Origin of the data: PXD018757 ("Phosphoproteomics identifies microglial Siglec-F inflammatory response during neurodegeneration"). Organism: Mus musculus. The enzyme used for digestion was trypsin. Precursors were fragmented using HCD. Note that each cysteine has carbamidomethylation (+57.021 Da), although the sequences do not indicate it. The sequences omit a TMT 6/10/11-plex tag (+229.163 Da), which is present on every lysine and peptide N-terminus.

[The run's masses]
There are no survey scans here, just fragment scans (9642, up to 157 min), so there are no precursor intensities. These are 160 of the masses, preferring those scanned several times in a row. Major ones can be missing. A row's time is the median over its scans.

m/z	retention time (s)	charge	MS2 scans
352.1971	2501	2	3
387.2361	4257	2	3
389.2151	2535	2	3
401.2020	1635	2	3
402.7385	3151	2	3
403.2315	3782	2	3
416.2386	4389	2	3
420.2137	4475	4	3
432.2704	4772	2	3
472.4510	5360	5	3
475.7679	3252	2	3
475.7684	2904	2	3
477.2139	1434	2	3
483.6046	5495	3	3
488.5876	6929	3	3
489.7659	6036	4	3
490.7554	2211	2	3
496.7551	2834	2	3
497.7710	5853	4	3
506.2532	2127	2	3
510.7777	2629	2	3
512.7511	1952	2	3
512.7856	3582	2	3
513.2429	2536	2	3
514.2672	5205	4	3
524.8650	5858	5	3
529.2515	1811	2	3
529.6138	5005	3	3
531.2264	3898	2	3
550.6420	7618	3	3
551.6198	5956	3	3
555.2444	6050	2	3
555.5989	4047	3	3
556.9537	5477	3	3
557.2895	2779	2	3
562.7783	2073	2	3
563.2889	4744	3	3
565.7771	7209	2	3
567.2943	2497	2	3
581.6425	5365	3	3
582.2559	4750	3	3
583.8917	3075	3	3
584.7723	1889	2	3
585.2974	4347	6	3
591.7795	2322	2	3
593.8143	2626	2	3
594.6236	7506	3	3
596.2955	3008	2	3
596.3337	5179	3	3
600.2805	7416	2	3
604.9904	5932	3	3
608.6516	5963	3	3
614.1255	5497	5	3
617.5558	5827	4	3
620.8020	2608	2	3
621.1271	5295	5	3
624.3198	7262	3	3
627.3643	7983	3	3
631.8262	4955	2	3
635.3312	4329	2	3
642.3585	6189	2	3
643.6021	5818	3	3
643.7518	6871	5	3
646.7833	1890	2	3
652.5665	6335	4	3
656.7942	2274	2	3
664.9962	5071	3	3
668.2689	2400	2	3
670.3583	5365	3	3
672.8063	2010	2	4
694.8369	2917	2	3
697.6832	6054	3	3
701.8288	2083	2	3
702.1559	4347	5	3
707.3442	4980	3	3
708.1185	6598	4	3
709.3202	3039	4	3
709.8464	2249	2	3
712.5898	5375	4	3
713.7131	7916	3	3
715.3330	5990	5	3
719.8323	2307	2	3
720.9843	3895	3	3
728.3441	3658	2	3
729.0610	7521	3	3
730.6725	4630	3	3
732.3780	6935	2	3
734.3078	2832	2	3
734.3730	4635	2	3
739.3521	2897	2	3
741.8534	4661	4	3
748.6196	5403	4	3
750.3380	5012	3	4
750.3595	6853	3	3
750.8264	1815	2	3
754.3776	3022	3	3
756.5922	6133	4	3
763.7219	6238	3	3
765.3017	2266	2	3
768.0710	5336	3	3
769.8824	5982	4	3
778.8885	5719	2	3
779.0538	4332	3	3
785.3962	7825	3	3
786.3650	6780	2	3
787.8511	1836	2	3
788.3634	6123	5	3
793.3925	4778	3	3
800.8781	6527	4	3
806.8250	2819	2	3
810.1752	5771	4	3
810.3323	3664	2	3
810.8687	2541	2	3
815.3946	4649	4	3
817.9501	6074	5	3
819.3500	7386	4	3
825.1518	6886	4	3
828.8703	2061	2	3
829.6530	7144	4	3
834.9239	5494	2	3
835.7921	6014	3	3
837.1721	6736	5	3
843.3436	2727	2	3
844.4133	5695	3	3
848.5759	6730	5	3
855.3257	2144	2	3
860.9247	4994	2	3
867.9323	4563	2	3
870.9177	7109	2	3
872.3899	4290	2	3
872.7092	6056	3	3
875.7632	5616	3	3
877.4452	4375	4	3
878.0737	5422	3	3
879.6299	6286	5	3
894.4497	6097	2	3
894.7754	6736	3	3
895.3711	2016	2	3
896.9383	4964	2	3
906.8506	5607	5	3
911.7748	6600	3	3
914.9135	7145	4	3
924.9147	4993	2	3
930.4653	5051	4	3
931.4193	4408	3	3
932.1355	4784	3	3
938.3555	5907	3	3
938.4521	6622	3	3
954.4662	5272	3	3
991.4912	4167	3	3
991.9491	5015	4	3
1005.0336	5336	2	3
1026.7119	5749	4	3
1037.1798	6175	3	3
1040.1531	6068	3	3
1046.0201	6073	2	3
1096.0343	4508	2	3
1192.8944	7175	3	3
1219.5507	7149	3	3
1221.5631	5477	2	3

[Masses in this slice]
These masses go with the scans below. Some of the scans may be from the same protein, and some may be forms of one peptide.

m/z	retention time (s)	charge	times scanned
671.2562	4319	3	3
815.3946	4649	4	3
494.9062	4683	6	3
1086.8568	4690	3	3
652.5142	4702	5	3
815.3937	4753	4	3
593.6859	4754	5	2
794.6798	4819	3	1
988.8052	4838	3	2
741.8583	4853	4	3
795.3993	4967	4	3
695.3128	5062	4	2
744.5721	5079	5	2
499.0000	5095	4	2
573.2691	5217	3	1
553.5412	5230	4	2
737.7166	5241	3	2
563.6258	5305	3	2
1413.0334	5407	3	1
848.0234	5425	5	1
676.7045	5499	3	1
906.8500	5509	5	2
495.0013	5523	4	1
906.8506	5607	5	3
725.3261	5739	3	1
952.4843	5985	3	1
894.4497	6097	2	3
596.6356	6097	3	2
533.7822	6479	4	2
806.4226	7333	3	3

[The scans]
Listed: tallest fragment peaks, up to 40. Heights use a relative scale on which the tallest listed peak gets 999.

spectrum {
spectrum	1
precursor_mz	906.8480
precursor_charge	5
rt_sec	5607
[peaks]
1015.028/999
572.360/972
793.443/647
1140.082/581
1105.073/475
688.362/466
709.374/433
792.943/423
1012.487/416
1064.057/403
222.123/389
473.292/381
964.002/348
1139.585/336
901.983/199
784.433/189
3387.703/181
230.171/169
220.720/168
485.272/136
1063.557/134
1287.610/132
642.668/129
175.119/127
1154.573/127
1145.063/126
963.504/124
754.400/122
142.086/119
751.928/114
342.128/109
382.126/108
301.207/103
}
Assignments: y(1)+ 175.119, cleaved tag 230.171, b(1)+ 301.207, int PED 342.128, b(3)+ 473.292, b(4)+ 572.360, y(6)+ 688.362, y(17)+++ 709.374, b(6)+ 784.433, b(11)-H3PO4++ 792.943, b(11)-H3PO4++ isotope 793.443, y(14)++ 901.983, b(14)-H3PO4++ 963.504, b(14)++ 1012.487, y(16)++ 1015.028, y(17)++ 1063.557, y(18)-H3PO4++ 1105.073, y(18)-H2O++ 1145.063
Candidates:
1. ATAVPDS(+79.97)LCKTPEDIST(+79.97)PPEGTKPCLQTPVTSER | 0.45
2. ATAVPDSLCKT(+79.97)PEDIST(+79.97)PPEGTKPCLQTPVTSER | 0.35
From: Ankyrin-2 (Ank2, Q8C8R3)

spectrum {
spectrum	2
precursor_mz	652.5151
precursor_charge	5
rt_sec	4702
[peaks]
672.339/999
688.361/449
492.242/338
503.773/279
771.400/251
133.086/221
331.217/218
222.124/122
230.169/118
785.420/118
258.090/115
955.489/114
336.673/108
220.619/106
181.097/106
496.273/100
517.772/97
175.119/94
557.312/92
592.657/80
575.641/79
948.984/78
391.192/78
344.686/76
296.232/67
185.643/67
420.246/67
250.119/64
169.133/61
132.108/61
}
Assignments: y(1)+ 175.119, cleaved tag 230.169, int PC 258.090, b(1)+ 331.217, y(6)++ 344.686, y(3)+ 391.192, y(4)+ 492.242, b(3)+ 557.312, b(4)+ 672.339, y(6)+ 688.361, y(7)-H3PO4+ 771.400, b(5)+ 785.420, b(7)-H3PO4+ 955.489
Candidates:
1. TPEDIST(+79.97)PPEGTKPCLQT(+79.97)PVTSER | 0.55
2. TPEDIS(+79.97)TPPEGTKPCLQT(+79.97)PVTSER | 0.25
3. TPEDISTPPEGT(+79.97)KPCLQT(+79.97)PVTSER | 0.05
From: Ankyrin-2 (Ank2, Q8C8R3)

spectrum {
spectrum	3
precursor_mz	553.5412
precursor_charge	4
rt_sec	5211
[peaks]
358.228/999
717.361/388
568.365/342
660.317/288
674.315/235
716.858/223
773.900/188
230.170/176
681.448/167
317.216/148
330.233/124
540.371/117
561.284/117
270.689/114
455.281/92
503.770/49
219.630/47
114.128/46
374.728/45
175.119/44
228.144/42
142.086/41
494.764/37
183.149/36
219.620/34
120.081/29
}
Assignments: y(1)+ 175.119, cleaved tag 230.170, y(3)++ 317.216, a(1)+ 330.233, b(1)+ 358.228, y(4)++ 374.728, b(2)+ 455.281, y(6)-H2O++ 494.764, y(6)++ 503.770, a(3)+ 540.371, y(7)++ 561.284, b(3)+ 568.365, y(9)-H3PO4++ 660.317, b(4)+ 681.448, y(10)-H3PO4++ 716.858, y(10)-H3PO4++ isotope 717.361
Candidates:
1. QPLLLS(+79.97)EDEEDTKR | 0.99
From: Eukaryotic translation initiation factor 3 subunit C (Eif3c, Q8R1B4)

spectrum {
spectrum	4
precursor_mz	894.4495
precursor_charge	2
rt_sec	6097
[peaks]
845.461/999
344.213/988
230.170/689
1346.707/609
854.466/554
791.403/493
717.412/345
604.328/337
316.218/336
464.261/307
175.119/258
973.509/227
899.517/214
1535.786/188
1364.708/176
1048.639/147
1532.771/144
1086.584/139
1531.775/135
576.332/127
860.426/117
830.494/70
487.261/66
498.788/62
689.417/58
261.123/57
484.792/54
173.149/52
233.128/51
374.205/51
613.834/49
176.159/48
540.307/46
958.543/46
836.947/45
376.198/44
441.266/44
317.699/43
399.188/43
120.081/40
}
Assignments: imm F 120.081, y(1)+ 175.119, cleaved tag 230.170, int PY-CO 233.128, int PY 261.123, a(1)+ 316.218, b(1)+ 344.213, int PYL 374.205, y(3)-NH3+ 376.198, int PTEA 399.188, b(2)+ 441.266, y(4)+ 464.261, y(9)-H3PO4++ 487.261, a(3)+ 576.332, b(3)+ 604.328, a(4)+ 689.417, b(4)+ 717.412, y(7)+ 791.403, b(5)+ 830.494, prec-H3PO4++ 845.461, y(8)-H3PO4+ 860.426, b(6)-H3PO4+ 899.517, y(9)-H3PO4+ 973.509, y(10)-H3PO4+ 1086.584, y(12)-H3PO4+ 1346.707
Candidates:
1. NPYLLS(+79.97)PTEAFAR | 0.99
From: Disks large-associated protein 4 (Dlgap4, B1AZP2)

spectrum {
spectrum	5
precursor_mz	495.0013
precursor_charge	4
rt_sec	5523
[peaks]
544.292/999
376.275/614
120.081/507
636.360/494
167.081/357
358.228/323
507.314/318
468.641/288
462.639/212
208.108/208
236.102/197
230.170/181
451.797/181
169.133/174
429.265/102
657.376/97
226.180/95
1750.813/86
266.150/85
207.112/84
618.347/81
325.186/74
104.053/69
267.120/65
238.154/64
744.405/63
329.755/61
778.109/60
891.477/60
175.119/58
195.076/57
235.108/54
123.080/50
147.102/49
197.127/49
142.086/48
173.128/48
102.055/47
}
Assignments: imm E 102.055, imm M 104.053, imm F 120.081, int PV-CO 169.133, int PV 197.127, int SF-CO 207.112, cleaved tag 230.170, int SF 235.108, b(1)+ 358.228, y(1)+ 376.275, b(2)+ 429.265, y(2)+ 507.314, b(3)+ 544.292, y(3)-H2O+ 618.347, y(3)+ 636.360, b(4)+ 657.376, b(5)+ 744.405, b(6)+ 891.477
Candidates:
1. QADLSFSS(+79.97)PVEMK | 0.80
2. QADLSFS(+79.97)SPVEMK | 0.15
From: Heterogeneous nuclear ribonucleoproteins C1/C2 (Hnrnpc, Q9Z204)

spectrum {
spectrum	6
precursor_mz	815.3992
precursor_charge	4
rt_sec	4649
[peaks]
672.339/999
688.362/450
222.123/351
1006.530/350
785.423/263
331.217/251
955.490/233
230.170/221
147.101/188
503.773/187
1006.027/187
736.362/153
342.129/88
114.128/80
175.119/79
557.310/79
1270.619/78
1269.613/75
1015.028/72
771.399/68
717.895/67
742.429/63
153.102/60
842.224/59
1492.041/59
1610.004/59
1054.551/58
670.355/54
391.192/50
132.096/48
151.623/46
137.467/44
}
Assignments: y(1)+ 175.119, cleaved tag 230.170, b(1)+ 331.217, int PED 342.129, y(3)+ 391.192, b(3)+ 557.310, y(6)-H2O+ 670.355, b(4)+ 672.339, y(6)+ 688.362, int PEGTK 742.429, y(7)-H3PO4+ 771.399, b(5)+ 785.423, b(7)-H3PO4+ 955.490, y(16)-H3PO4++ 1006.027, y(16)-H3PO4++ isotope 1006.530, y(17)-H3PO4++ 1054.551, y(11)-H3PO4+ 1269.613, y(11)-H3PO4+ isotope 1270.619
Candidates:
1. TPEDIST(+79.97)PPEGTKPCLQT(+79.97)PVTSER | 0.60
2. TPEDIS(+79.97)TPPEGTKPCLQT(+79.97)PVTSER | 0.25
From: Ankyrin-2 (Ank2, Q8C8R3)

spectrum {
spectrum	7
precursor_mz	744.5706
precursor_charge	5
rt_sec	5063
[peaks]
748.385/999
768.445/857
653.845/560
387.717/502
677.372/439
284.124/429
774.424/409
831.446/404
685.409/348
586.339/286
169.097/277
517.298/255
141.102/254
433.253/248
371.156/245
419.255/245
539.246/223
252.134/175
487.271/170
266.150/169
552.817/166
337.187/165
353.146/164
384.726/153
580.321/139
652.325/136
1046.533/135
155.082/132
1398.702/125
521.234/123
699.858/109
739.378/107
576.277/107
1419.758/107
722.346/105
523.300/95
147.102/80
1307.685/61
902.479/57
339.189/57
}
Assignments: int PA-CO 141.102, int PG 155.082, int PA 169.097, int PPG 252.134, int PPA 266.150, int PAD 284.124, int PPAA 337.187, y(7)++ 339.189, int PADS 371.156, y(8)++ 387.717, b(2)+ 487.271, y(5)+ 523.300, int PPAASD 539.246, y(6)+ 580.321, b(3)+ 586.339, y(7)+ 677.372, b(4)+ 685.409, y(16)++ 699.858, y(17)-H2O++ 739.378, y(17)++ 748.385, b(5)-H3PO4+ 768.445, y(8)+ 774.424, y(9)+ 831.446, y(10)+ 902.479, y(12)+ 1046.533, y(16)+ 1398.702, b(12)-H3PO4+ 1419.758
Candidates:
1. EQVVT(+79.97)PPAASDIPADSPAPAPPGPTGSAGPPGPPGPR | 0.90
From: SH3-containing GRB2-like protein 3-interacting protein 1 (Sgip1, Q8VD37)

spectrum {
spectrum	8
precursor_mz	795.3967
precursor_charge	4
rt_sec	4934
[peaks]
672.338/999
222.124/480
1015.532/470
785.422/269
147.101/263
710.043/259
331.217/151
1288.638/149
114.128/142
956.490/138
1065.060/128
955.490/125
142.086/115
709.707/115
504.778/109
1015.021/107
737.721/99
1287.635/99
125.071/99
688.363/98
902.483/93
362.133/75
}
Assignments: b(1)+ 331.217, b(4)+ 672.338, y(6)+ 688.363, b(5)+ 785.422, b(7)-H3PO4+ 955.490, b(7)-H3PO4+ isotope 956.490, y(16)++ 1015.021, y(11)+ 1287.635, y(11)+ isotope 1288.638
Candidates:
1. TPEDIST(+79.97)PPEGTKPCLQTPVTSER | 0.55
2. TPEDIS(+79.97)TPPEGTKPCLQTPVTSER | 0.25
From: Ankyrin-2 (Ank2, Q8C8R3), if the peptide is right

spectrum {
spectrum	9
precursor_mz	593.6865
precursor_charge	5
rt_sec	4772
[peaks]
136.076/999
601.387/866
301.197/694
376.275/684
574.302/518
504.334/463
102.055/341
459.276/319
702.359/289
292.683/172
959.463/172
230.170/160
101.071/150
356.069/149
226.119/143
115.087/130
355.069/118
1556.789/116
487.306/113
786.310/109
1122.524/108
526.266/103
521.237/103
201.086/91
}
Assignments: imm Q 101.071, imm E 102.055, imm Y 136.076, int AE 201.086, int PQ 226.119, cleaved tag 230.170, y(3)-NH3++ 292.683, y(3)++ 301.197, y(1)+ 376.275, b(2)+ 459.276, y(2)-NH3+ 487.306, y(2)+ 504.334, b(3)+ 574.302, y(3)+ 601.387, b(4)+ 702.359, b(6)+ 959.463, b(7)+ 1122.524
Candidates:
1. TQDQQEYYVTT(+79.97)PGAEVEDPQK | 0.55
2. TQDQQEYYVT(+79.97)TPGAEVEDPQK | 0.15
3. TQDQQEYY(+79.97)VTTPGAEVEDPQK | 0.15
From: Ankyrin-2 (Ank2, Q8C8R3)

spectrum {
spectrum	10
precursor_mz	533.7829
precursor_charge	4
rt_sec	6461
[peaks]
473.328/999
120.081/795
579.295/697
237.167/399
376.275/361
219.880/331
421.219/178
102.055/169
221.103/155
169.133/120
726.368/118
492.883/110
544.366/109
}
Assignments: imm E 102.055, imm F 120.081, y(2)++ 237.167, y(1)+ 376.275, y(2)+ 473.328, y(3)+ 544.366, b(3)+ 579.295, b(4)+ 726.368
Candidates:
1. SFDFEGSLS(+79.97)PVIAPK | 0.65
2. SFDFEGS(+79.97)LSPVIAPK | 0.25
From: Anaphase-promoting complex subunit 1 (Anapc1, P53995)

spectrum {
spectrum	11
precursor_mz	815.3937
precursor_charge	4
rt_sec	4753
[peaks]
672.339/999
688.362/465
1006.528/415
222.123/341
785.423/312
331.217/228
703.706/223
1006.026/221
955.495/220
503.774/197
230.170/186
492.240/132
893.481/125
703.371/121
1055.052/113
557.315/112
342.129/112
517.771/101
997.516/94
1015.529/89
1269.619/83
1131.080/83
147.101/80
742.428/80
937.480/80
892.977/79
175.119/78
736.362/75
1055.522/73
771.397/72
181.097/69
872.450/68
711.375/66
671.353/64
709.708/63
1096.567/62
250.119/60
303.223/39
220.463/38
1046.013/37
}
Assignments: y(1)+ 175.119, cleaved tag 230.170, a(1)+ 303.223, b(1)+ 331.217, int PED 342.129, y(4)+ 492.240, b(3)+ 557.315, b(4)+ 672.339, y(6)+ 688.362, int PEGTK 742.428, y(7)-H3PO4+ 771.397, b(5)+ 785.423, b(6)+ 872.450, y(14)-H3PO4++ 892.977, y(14)-H3PO4++ isotope 893.481, b(7)-H3PO4+ 955.495, y(16)-H3PO4++ 1006.026, y(16)-H3PO4++ isotope 1006.528, y(16)-H2O++ 1046.013, y(11)-H3PO4+ 1269.619
Candidates:
1. TPEDIST(+79.97)PPEGTKPCLQT(+79.97)PVTSER | 0.95
From: Ankyrin-2 (Ank2, Q8C8R3)

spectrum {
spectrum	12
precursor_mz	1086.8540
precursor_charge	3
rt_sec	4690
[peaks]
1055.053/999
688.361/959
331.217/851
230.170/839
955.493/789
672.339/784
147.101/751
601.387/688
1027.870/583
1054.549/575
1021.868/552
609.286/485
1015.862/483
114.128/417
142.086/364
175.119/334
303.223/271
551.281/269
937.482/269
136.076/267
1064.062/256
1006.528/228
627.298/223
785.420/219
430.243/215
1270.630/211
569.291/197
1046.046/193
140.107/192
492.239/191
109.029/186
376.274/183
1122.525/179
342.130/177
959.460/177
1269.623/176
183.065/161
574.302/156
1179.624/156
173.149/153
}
Assignments: y(1)+ 175.119, cleaved tag 230.170, a(1)+ 303.223, b(1)+ 331.217, int PED 342.130, y(4)+ 492.239, b(4)+ 672.339, y(6)+ 688.361, b(5)+ 785.420, b(7)-H3PO4+ 955.493, y(17)-H3PO4++ 1054.549, y(17)-H3PO4++ isotope 1055.053, y(11)-H3PO4+ 1269.623, y(11)-H3PO4+ isotope 1270.630
Candidates:
1. TPEDIST(+79.97)PPEGTKPCLQT(+79.97)PVTSER | 0.50
2. TPEDIS(+79.97)TPPEGTKPCLQT(+79.97)PVTSER | 0.40
From: Ankyrin-2 (Ank2, Q8C8R3)

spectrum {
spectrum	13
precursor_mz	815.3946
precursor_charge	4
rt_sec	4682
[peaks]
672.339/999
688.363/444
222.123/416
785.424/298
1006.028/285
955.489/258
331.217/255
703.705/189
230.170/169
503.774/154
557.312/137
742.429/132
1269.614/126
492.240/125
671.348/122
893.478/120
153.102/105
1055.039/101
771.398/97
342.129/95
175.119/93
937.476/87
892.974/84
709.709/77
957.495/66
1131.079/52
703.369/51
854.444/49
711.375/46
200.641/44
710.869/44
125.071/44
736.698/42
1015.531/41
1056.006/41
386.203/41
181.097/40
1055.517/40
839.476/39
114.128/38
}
The same precursor as scan 11. The peaks in common include scan 11's b(1)+, b(3)+, b(4)+, b(5)+, y(1)+, y(4)+ and y(6)+.
Assignments: y(1)+ 175.119, cleaved tag 230.170, b(1)+ 331.217, int PED 342.129, y(7)-H3PO4++ 386.203, y(4)+ 492.240, b(3)+ 557.312, b(4)+ 672.339, y(6)+ 688.363, int PEGTK 742.429, y(7)-H3PO4+ 771.398, b(5)+ 785.424, int PPEGTK 839.476, b(6)-H2O+ 854.444, y(14)-H3PO4++ 892.974, y(14)-H3PO4++ isotope 893.478, b(13)-H2O++ 937.476, b(7)-H3PO4+ 955.489, y(15)-H3PO4++ 957.495, y(16)-H3PO4++ 1006.028, y(11)-H3PO4+ 1269.614
Candidates:
1. TPEDIST(+79.97)PPEGTKPCLQT(+79.97)PVTSER | 0.55
2. TPEDIS(+79.97)TPPEGTKPCLQT(+79.97)PVTSER | 0.45
From: Ankyrin-2 (Ank2, Q8C8R3)

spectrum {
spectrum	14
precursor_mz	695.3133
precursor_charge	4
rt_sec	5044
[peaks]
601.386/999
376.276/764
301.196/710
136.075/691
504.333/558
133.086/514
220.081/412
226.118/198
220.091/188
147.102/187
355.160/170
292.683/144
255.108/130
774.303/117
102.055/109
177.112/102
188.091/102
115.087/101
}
Assignments: imm E 102.055, int GAP 226.118, y(4)-NH3++ 292.683, y(4)++ 301.196, y(1)+ 376.276, y(3)+ 504.333, y(4)+ 601.386, b(12)-H3PO4++ 774.303
Candidates:
1. SDLGRAT(+79.97)GEDS(+79.97)S(+79.97)FVGTGAPGAK | 0.15
2. S(+79.97)DLGRATGEDS(+79.97)S(+79.97)FVGTGAPGAK | 0.10
3. S(+79.97)DLGRAT(+79.97)GEDS(+79.97)SFVGTGAPGAK | 0.05
4. SDLGRATGEDS(+79.97)S(+79.97)FVGT(+79.97)GAPGAK | 0.05
From: Predicted gene 9 (Gm9, Q3UKW5), if the peptide is right

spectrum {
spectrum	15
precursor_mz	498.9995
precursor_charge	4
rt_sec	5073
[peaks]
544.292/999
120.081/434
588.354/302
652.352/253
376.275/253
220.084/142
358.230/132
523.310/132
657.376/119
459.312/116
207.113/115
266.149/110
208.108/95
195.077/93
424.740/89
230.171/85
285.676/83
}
Assignments: imm F 120.081, cleaved tag 230.171, b(1)+ 358.230, y(1)+ 376.275, y(5)++ 424.740, y(2)-CH4SO+ 459.312, y(2)+ 523.310, b(3)+ 544.292, y(3)-CH4SO+ 588.354, y(3)+ 652.352, b(4)+ 657.376
Candidates:
1. QADLSFSS(+79.97)PVEM(+15.99)K | 0.60
2. QADLS(+79.97)FSSPVEM(+15.99)K | 0.20
3. QADLSFS(+79.97)SPVEM(+15.99)K | 0.15
From: Heterogeneous nuclear ribonucleoproteins C1/C2 (Hnrnpc, Q9Z204)

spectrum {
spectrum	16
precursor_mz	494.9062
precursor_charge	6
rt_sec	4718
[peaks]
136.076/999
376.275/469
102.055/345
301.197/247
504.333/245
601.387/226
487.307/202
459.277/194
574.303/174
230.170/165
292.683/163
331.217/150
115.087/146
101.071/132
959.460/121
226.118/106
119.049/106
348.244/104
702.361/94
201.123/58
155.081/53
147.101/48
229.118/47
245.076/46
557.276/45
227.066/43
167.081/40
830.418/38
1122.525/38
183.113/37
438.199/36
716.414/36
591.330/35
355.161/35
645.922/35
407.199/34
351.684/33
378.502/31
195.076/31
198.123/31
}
Assignments: imm Q 101.071, imm E 102.055, imm Y 136.076, int PG 155.081, int VT-H2O 183.113, int PQ-CO 198.123, int VT 201.123, int PQ 226.118, int ED-H2O 227.066, int EV 229.118, cleaved tag 230.170, int ED 245.076, y(3)-NH3++ 292.683, y(3)++ 301.197, b(1)+ 331.217, int PGAE 355.161, y(1)+ 376.275, b(2)+ 459.277, y(2)-NH3+ 487.307, y(2)+ 504.333, b(3)-NH3+ 557.276, b(3)+ 574.303, y(3)+ 601.387, b(4)+ 702.361, y(4)+ 716.414, b(5)+ 830.418, b(6)+ 959.460, b(7)+ 1122.525
Candidates:
1. TQDQQEYYVTT(+79.97)PGAEVEDPQK | 0.65
2. TQDQQEYYVT(+79.97)TPGAEVEDPQK | 0.15
3. TQDQQEYY(+79.97)VTTPGAEVEDPQK | 0.15
From: Ankyrin-2 (Ank2, Q8C8R3)

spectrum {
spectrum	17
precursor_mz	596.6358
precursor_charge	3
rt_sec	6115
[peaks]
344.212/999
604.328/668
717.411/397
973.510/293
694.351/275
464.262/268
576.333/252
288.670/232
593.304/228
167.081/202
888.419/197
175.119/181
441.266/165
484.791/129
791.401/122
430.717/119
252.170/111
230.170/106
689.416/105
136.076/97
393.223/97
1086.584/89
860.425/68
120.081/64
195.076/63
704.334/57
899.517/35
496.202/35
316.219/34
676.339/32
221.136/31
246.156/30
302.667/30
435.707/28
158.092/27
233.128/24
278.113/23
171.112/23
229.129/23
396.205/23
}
The same neutral mass as scan 4, in a different charge state and at about the same time. Recurring here: scan 4's b(1)+, b(2)+, b(3)+, b(4)+, y(1)+, y(4)+ and y(7)+.
Assignments: imm F 120.081, imm Y 136.076, y(1)-NH3+ 158.092, y(1)+ 175.119, y(2)-NH3+ 229.129, cleaved tag 230.170, y(2)+ 246.156, a(1)+ 316.219, b(1)+ 344.212, y(3)+ 393.223, y(7)++ 396.205, y(8)-H3PO4++ 430.717, b(2)+ 441.266, y(4)+ 464.262, a(3)+ 576.333, y(5)+ 593.304, b(3)+ 604.328, y(6)-H2O+ 676.339, a(4)+ 689.416, y(6)+ 694.351, b(4)+ 717.411, y(7)+ 791.401, y(8)-H3PO4+ 860.425, b(6)-H3PO4+ 899.517, y(9)-H3PO4+ 973.510, y(10)-H3PO4+ 1086.584
Candidates:
1. NPYLLS(+79.97)PTEAFAR | 0.99
From: Disks large-associated protein 4 (Dlgap4, B1AZP2)

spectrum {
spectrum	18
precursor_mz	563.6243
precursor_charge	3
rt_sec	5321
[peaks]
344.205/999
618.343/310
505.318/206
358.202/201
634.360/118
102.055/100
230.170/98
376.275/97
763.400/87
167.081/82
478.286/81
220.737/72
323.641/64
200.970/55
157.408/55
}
Assignments: imm E 102.055, cleaved tag 230.170, y(1)+ 376.275, b(2)+ 478.286, y(2)+ 505.318, b(4)-H3PO4+ 618.343, y(3)+ 634.360, y(4)+ 763.400
Candidates:
1. FTAS(+79.97)PLEEEK | 0.98
From: Biliverdin reductase A (Blvra, Q9CY64)

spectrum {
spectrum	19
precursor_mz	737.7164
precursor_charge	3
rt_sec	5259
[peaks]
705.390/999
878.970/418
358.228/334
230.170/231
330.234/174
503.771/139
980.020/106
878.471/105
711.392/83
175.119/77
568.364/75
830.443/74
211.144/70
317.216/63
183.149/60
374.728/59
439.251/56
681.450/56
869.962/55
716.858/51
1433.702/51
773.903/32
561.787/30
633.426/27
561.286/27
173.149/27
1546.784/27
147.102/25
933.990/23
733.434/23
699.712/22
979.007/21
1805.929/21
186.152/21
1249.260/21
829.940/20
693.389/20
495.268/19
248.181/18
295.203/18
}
The same neutral mass as scan 3, at another charge. Recurring here: that scan's b(1)+, b(3)+, b(4)+, y(1)+, y(3)++, y(4)++, y(6)++ and y(7)++.
Assignments: y(1)+ 175.119, cleaved tag 230.170, y(3)++ 317.216, a(1)+ 330.234, b(1)+ 358.228, y(4)++ 374.728, y(5)++ 439.251, y(6)++ 503.771, y(7)++ 561.286, y(7)++ isotope 561.787, b(3)+ 568.364, y(3)+ 633.426, b(4)+ 681.450, y(10)-H3PO4++ 716.858, y(12)-H3PO4++ 829.940, y(13)-H3PO4++ 878.471
Candidates:
1. QPLLLS(+79.97)EDEEDTKR | 0.99
From: Eukaryotic translation initiation factor 3 subunit C (Eif3c, Q8R1B4)

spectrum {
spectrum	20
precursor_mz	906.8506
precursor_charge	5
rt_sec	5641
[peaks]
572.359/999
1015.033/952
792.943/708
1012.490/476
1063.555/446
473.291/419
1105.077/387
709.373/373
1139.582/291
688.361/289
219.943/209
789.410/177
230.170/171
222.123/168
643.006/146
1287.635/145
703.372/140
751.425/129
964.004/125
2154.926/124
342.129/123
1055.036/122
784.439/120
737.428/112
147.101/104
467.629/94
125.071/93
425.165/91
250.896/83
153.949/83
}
Assignments: cleaved tag 230.170, int PED 342.129, b(3)+ 473.291, b(4)+ 572.359, y(6)+ 688.361, y(17)+++ 709.373, b(10)++ 751.425, b(6)+ 784.439, y(7)+ 789.410, b(11)-H3PO4++ 792.943, b(14)++ 1012.490, y(16)++ 1015.033, y(17)-NH3++ 1055.036, y(17)++ 1063.555, y(18)-H3PO4++ 1105.077, y(11)+ 1287.635
Candidates:
1. ATAVPDSLCKT(+79.97)PEDIST(+79.97)PPEGTKPCLQTPVTSER | 0.70
2. ATAVPDSLCKT(+79.97)PEDIS(+79.97)TPPEGTKPCLQTPVTSER | 0.10
3. ATAVPDS(+79.97)LCKTPEDIST(+79.97)PPEGTKPCLQTPVTSER | 0.05
From: Ankyrin-2 (Ank2, Q8C8R3)

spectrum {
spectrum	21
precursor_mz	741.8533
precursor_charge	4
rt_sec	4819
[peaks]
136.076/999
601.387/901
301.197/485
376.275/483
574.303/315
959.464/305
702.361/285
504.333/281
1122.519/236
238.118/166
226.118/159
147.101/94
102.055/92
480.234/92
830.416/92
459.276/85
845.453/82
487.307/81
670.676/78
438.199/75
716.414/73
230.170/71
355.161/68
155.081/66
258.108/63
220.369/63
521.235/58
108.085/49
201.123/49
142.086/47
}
Assignments: imm E 102.055, imm Y 136.076, int PG 155.081, int VT 201.123, int PQ 226.118, cleaved tag 230.170, int QE 258.108, y(3)++ 301.197, int PGAE 355.161, y(1)+ 376.275, b(2)+ 459.276, y(2)-NH3+ 487.307, y(2)+ 504.333, b(3)+ 574.303, y(3)+ 601.387, b(4)+ 702.361, y(4)+ 716.414, b(5)+ 830.416, y(5)+ 845.453, b(6)+ 959.464, b(7)+ 1122.519
Candidates:
1. TQDQQEYYVTT(+79.97)PGAEVEDPQK | 0.70
2. TQDQQEYYVT(+79.97)TPGAEVEDPQK | 0.20
3. TQDQQEYY(+79.97)VTTPGAEVEDPQK | 0.05
From: Ankyrin-2 (Ank2, Q8C8R3)

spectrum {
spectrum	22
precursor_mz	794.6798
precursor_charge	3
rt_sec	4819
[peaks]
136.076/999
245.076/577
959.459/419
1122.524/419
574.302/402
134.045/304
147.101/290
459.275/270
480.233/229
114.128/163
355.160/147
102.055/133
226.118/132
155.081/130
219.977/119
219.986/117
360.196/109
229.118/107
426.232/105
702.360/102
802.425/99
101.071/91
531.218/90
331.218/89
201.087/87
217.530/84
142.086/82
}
Assignments: imm Q 101.071, imm E 102.055, y(1)+ 134.045, imm Y 136.076, int PG 155.081, int AE 201.087, int PGA 226.118, int EV 229.118, y(2)-H2O+ 245.076, b(1)+ 331.218, int PGAE 355.160, b(2)+ 459.275, b(3)+ 574.302, b(4)+ 702.360, b(6)+ 959.459, b(7)+ 1122.524
Candidates:
1. TQDQQEYYVTT(+79.97)PGAEVED | 0.75
2. TQDQQEYYVT(+79.97)TPGAEVED | 0.10
From: Ankyrin-2 (Ank2, Q8C8R3)

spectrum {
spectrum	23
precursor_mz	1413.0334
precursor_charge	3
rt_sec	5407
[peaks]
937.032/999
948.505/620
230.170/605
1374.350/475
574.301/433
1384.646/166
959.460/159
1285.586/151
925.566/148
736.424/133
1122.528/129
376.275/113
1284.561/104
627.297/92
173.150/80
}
Assignments: cleaved tag 230.170, y(1)+ 376.275, b(3)+ 574.301, y(4)+ 736.424, y(13)++ 937.032, y(6)+ 948.505, b(6)+ 959.460, b(7)+ 1122.528, b(8)+ 1285.586, b(9)+ 1384.646
Candidates:
1. TQDQQEYYVTT(+79.97)PGAEVEDPQKATAVPDSLCK picked at isotope +1 | 0.75
2. TQDQQEYYVT(+79.97)TPGAEVEDPQKATAVPDSLCK picked at isotope +1 | 0.10
From: Ankyrin-2 (Ank2, Q8C8R3)

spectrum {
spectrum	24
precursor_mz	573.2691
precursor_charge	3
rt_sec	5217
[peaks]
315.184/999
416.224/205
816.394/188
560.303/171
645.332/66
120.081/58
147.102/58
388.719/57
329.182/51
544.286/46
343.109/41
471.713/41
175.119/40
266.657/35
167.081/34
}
Assignments: imm F 120.081, y(1)+ 175.119, y(4)+ 416.224, y(5)+ 544.286, b(4)-H3PO4+ 560.303, y(6)+ 645.332, y(8)+ 816.394
Candidates:
1. GGFS(+79.97)PFGNTQGPSR | 0.90
From: Rab3 GTPase-activating protein non-catalytic subunit (Rab3gap2, Q8BMG7)

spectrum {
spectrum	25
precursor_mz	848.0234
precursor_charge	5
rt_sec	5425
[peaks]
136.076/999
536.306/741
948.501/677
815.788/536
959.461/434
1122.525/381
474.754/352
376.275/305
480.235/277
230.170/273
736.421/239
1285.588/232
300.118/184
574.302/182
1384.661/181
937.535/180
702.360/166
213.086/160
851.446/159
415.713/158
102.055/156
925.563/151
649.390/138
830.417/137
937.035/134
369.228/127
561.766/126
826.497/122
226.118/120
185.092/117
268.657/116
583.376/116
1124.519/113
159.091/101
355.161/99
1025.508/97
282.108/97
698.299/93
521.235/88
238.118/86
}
Assignments: imm E 102.055, imm Y 136.076, int DP-CO 185.092, int DP 213.086, int PQ 226.118, cleaved tag 230.170, y(2)++ 268.657, int PDS-H2O 282.108, int PDS 300.118, int PGAE 355.161, y(1)+ 376.275, y(6)++ 474.754, y(2)+ 536.306, b(3)+ 574.302, int PQK 583.376, y(3)+ 649.390, b(4)+ 702.360, y(4)+ 736.421, int PQKATA 826.497, b(5)+ 830.417, y(5)+ 851.446, y(13)++ 937.035, y(13)++ isotope 937.535, y(6)+ 948.501, b(6)+ 959.461, b(7)+ 1122.525, b(8)+ 1285.588, b(9)+ 1384.661
Candidates:
1. TQDQQEYYVTT(+79.97)PGAEVEDPQKATAVPDSLCK | 0.75
2. TQDQQEYYVT(+79.97)TPGAEVEDPQKATAVPDSLCK | 0.10
From: Ankyrin-2 (Ank2, Q8C8R3)

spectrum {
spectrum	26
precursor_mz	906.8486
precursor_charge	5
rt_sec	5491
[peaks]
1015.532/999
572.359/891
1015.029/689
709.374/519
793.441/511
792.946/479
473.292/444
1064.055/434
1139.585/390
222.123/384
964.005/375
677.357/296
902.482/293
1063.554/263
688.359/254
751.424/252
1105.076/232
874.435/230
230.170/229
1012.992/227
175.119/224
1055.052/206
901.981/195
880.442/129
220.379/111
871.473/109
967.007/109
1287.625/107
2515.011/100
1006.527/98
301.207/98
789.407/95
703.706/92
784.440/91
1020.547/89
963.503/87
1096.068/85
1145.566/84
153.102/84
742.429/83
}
Assignments: y(1)+ 175.119, cleaved tag 230.170, b(1)+ 301.207, b(3)+ 473.292, b(4)+ 572.359, y(6)+ 688.359, y(17)+++ 709.374, int PEGTK 742.429, b(10)++ 751.424, b(6)+ 784.440, y(7)+ 789.407, b(11)-H3PO4++ 792.946, b(11)-H3PO4++ isotope 793.441, b(7)+ 871.473, y(14)++ 901.981, y(14)++ isotope 902.482, b(14)-H3PO4++ 963.503, y(16)-NH3++ 1006.527, y(16)++ 1015.029, y(16)++ isotope 1015.532, y(17)-NH3++ 1055.052, y(17)++ 1063.554, y(17)++ isotope 1064.055, y(18)-H3PO4++ 1105.076, y(11)+ 1287.625
Candidates:
1. ATAVPDSLCKT(+79.97)PEDIST(+79.97)PPEGTKPCLQTPVTSER | 0.80
From: Ankyrin-2 (Ank2, Q8C8R3), if the peptide is right

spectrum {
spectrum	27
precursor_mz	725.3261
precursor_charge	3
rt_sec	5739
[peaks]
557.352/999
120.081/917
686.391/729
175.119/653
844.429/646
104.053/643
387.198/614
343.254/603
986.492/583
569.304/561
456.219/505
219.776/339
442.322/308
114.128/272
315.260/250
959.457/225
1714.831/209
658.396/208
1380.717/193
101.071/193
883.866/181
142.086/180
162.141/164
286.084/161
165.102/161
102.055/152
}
Assignments: imm Q 101.071, imm E 102.055, imm M 104.053, imm F 120.081, y(1)+ 175.119, a(1)+ 315.260, b(1)+ 343.254, y(3)+ 387.198, b(2)+ 442.322, y(4)-H3PO4+ 456.219, b(3)+ 557.352, y(5)-H3PO4+ 569.304, a(4)+ 658.396, b(4)+ 686.391, y(7)-H3PO4+ 844.429, y(8)-H3PO4+ 959.457, b(7)+ 986.492
Candidates:
1. IVDEQGDMDFQIS(+79.97)PDR | 0.99
From: Ankyrin-2 (Ank2, Q8C8R3)

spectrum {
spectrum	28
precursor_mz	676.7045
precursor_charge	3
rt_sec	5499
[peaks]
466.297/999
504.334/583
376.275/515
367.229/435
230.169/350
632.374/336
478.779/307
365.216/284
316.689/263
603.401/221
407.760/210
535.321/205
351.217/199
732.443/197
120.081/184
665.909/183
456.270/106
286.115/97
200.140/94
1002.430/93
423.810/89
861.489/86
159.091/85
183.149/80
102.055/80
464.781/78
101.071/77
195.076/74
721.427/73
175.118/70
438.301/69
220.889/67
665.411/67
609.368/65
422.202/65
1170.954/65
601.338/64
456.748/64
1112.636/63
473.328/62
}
Assignments: imm Q 101.071, imm E 102.055, cleaved tag 230.169, b(4)-H3PO4++ 316.689, b(5)-H3PO4++ 365.216, b(1)+ 367.229, y(1)+ 376.275, a(2)+ 438.301, b(2)+ 466.297, b(7)-H3PO4++ 478.779, y(2)+ 504.334, b(8)-H3PO4++ 535.321, y(3)+ 603.401, b(4)-H3PO4+ 632.374, y(4)+ 732.443, y(5)+ 861.489
Candidates:
1. HVPS(+79.97)PLNLEEVQK | 0.99
From: SH3-containing GRB2-like protein 3-interacting protein 1 (Sgip1, Q8VD37)

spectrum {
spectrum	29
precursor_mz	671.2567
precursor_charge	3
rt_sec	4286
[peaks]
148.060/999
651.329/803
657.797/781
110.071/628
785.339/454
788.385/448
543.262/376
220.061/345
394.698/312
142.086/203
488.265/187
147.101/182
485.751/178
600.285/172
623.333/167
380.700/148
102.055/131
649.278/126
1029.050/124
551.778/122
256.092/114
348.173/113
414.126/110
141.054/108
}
Assignments: imm E 102.055, imm H 110.071, y(1)+ 148.060, b(5)++ 394.698, b(7)-H3PO4++ 485.751, b(3)+ 488.265, b(8)-H3PO4++ 543.262, b(9)-H3PO4++ 600.285, a(4)+ 623.333, b(9)++ 649.278, b(4)+ 651.329, b(10)-H3PO4++ 657.797, b(5)+ 788.385
Candidates:
1. GSNYHLS(+79.97)DNDAS(+79.97)DVE | 0.99
From: Proton myo-inositol cotransporter (Slc2a13, Q3UHK1)

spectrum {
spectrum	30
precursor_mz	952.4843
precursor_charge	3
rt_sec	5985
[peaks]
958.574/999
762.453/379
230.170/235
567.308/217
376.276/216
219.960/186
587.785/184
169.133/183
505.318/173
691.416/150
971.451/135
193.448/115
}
Assignments: cleaved tag 230.170, y(1)+ 376.276, y(2)+ 505.318, b(3)+ 567.308, y(4)+ 691.416, y(5)+ 762.453, y(7)+ 958.574
Candidates:
1. AEHICTYSLS(+79.97)PSELPVASVEK | 0.50
2. AEHICTYS(+79.97)LSPSELPVASVEK | 0.15
3. AEHICTYSLSPS(+79.97)ELPVASVEK | 0.10
4. AEHICTY(+79.97)SLSPSELPVASVEK | 0.10
From: Reticulon-3 (Rtn3, Q9ES97), if the peptide is right

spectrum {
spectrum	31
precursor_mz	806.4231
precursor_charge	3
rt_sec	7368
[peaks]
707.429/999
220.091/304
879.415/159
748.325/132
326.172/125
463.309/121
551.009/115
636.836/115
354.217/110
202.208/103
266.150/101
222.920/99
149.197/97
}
Assignments: int PVE 326.172, y(4)++ 354.217, y(2)+ 463.309, y(4)+ 707.429, b(5)-H2O+ 748.325, b(6)+ 879.415
Candidates:
1. S(+79.97)PNSAILLS(+79.97)PVEIPFSK | 0.50
2. SPNS(+79.97)AILLS(+79.97)PVEIPFSK | 0.05
From: Syntabulin (Sybu, Q8BHS8), if the peptide is right

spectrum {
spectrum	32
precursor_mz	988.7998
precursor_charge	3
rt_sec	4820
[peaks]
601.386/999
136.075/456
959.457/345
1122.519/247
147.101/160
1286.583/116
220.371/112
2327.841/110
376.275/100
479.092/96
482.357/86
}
Assignments: imm Y 136.075, y(1)+ 376.275, y(3)+ 601.386, b(6)+ 959.457, b(7)+ 1122.519
Candidates:
1. TQDQQEYYVTT(+79.97)PGAEVEDPQK | 0.35
2. TQDQQEYY(+79.97)VTTPGAEVEDPQK | 0.20
3. TQDQQEYYVT(+79.97)TPGAEVEDPQK | 0.05
From: Ankyrin-2 (Ank2, Q8C8R3), if the peptide is right

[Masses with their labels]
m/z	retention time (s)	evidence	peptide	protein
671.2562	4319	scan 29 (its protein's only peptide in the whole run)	GSNYHLS(+79.97)DNDAS(+79.97)DVE	Slc2a13 (rests on one peptide)
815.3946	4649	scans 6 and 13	TPEDIST(+79.97)PPEGTKPCLQT(+79.97)PVTSER (site uncertain)	Ank2
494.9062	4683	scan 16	TQDQQEYYVTT(+79.97)PGAEVEDPQK (site uncertain)	Ank2
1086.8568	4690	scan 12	TPEDIST(+79.97)PPEGTKPCLQT(+79.97)PVTSER (site uncertain)	Ank2
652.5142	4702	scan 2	TPEDIST(+79.97)PPEGTKPCLQT(+79.97)PVTSER (site uncertain)	Ank2
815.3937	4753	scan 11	TPEDIST(+79.97)PPEGTKPCLQT(+79.97)PVTSER	Ank2
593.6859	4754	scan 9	TQDQQEYYVTT(+79.97)PGAEVEDPQK (site uncertain)	Ank2
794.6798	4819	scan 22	TQDQQEYYVTT(+79.97)PGAEVED (site uncertain)	Ank2
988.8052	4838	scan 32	TQDQQEYYVTT(+79.97)PGAEVEDPQK (only a guess)	Ank2, if the peptide is right
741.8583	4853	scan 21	TQDQQEYYVTT(+79.97)PGAEVEDPQK (site uncertain)	Ank2
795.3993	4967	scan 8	TPEDIST(+79.97)PPEGTKPCLQTPVTSER (uncertain)	Ank2, if the peptide is right
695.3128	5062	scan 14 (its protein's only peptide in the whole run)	SDLGRAT(+79.97)GEDS(+79.97)S(+79.97)FVGTGAPGAK (only a guess)	Gm9, if the peptide is right (rests on one peptide)
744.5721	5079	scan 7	EQVVT(+79.97)PPAASDIPADSPAPAPPGPTGSAGPPGPPGPR	Sgip1
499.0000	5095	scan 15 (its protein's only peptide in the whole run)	QADLSFSS(+79.97)PVEM(+15.99)K (site uncertain)	Hnrnpc (rests on one peptide)
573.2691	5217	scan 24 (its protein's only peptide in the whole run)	GGFS(+79.97)PFGNTQGPSR	Rab3gap2 (rests on one peptide)
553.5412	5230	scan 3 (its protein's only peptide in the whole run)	QPLLLS(+79.97)EDEEDTKR	Eif3c (rests on one peptide)
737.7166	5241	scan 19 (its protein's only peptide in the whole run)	QPLLLS(+79.97)EDEEDTKR	Eif3c (rests on one peptide)
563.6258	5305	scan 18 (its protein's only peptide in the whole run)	FTAS(+79.97)PLEEEK	Blvra (rests on one peptide)
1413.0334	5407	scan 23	TQDQQEYYVTT(+79.97)PGAEVEDPQKATAVPDSLCK picked at isotope +1 (site uncertain)	Ank2
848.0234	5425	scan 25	TQDQQEYYVTT(+79.97)PGAEVEDPQKATAVPDSLCK (site uncertain)	Ank2
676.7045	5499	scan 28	HVPS(+79.97)PLNLEEVQK	Sgip1
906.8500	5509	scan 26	ATAVPDSLCKT(+79.97)PEDIST(+79.97)PPEGTKPCLQTPVTSER (uncertain)	Ank2, if the peptide is right
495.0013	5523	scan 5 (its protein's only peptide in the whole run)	QADLSFSS(+79.97)PVEMK (site uncertain)	Hnrnpc (rests on one peptide)
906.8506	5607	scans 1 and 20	ATAVPDSLCKT(+79.97)PEDIST(+79.97)PPEGTKPCLQTPVTSER (site uncertain)	Ank2
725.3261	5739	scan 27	IVDEQGDMDFQIS(+79.97)PDR	Ank2
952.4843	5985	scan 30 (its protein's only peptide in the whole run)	AEHICTYSLS(+79.97)PSELPVASVEK (only a guess)	Rtn3, if the peptide is right (rests on one peptide)
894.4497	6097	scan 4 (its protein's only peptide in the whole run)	NPYLLS(+79.97)PTEAFAR	Dlgap4 (rests on one peptide)
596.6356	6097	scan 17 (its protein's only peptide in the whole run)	NPYLLS(+79.97)PTEAFAR	Dlgap4 (rests on one peptide)
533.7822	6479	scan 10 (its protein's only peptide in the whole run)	SFDFEGSLS(+79.97)PVIAPK (site uncertain)	Anapc1 (rests on one peptide)
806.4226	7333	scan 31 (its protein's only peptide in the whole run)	S(+79.97)PNSAILLS(+79.97)PVEIPFSK (uncertain)	Sybu, if the peptide is right (rests on one peptide)

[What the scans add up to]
- Scans 1, 2, 6, 9, 11, 12, 13, 16, 20, 21, 22, 23, 25 and 27: 6 peptides of Ankyrin-2 (Ank2, Q8C8R3). These scans cover residues 2078-2093 and 3708-3762 of its 3898 residues. Scans 8, 26 and 32 may belong here too.
- Scans 7 and 28: 2 peptides of SH3-containing GRB2-like protein 3-interacting protein 1 (Sgip1, Q8VD37). These scans cover residues 331-380 of its 806 residues.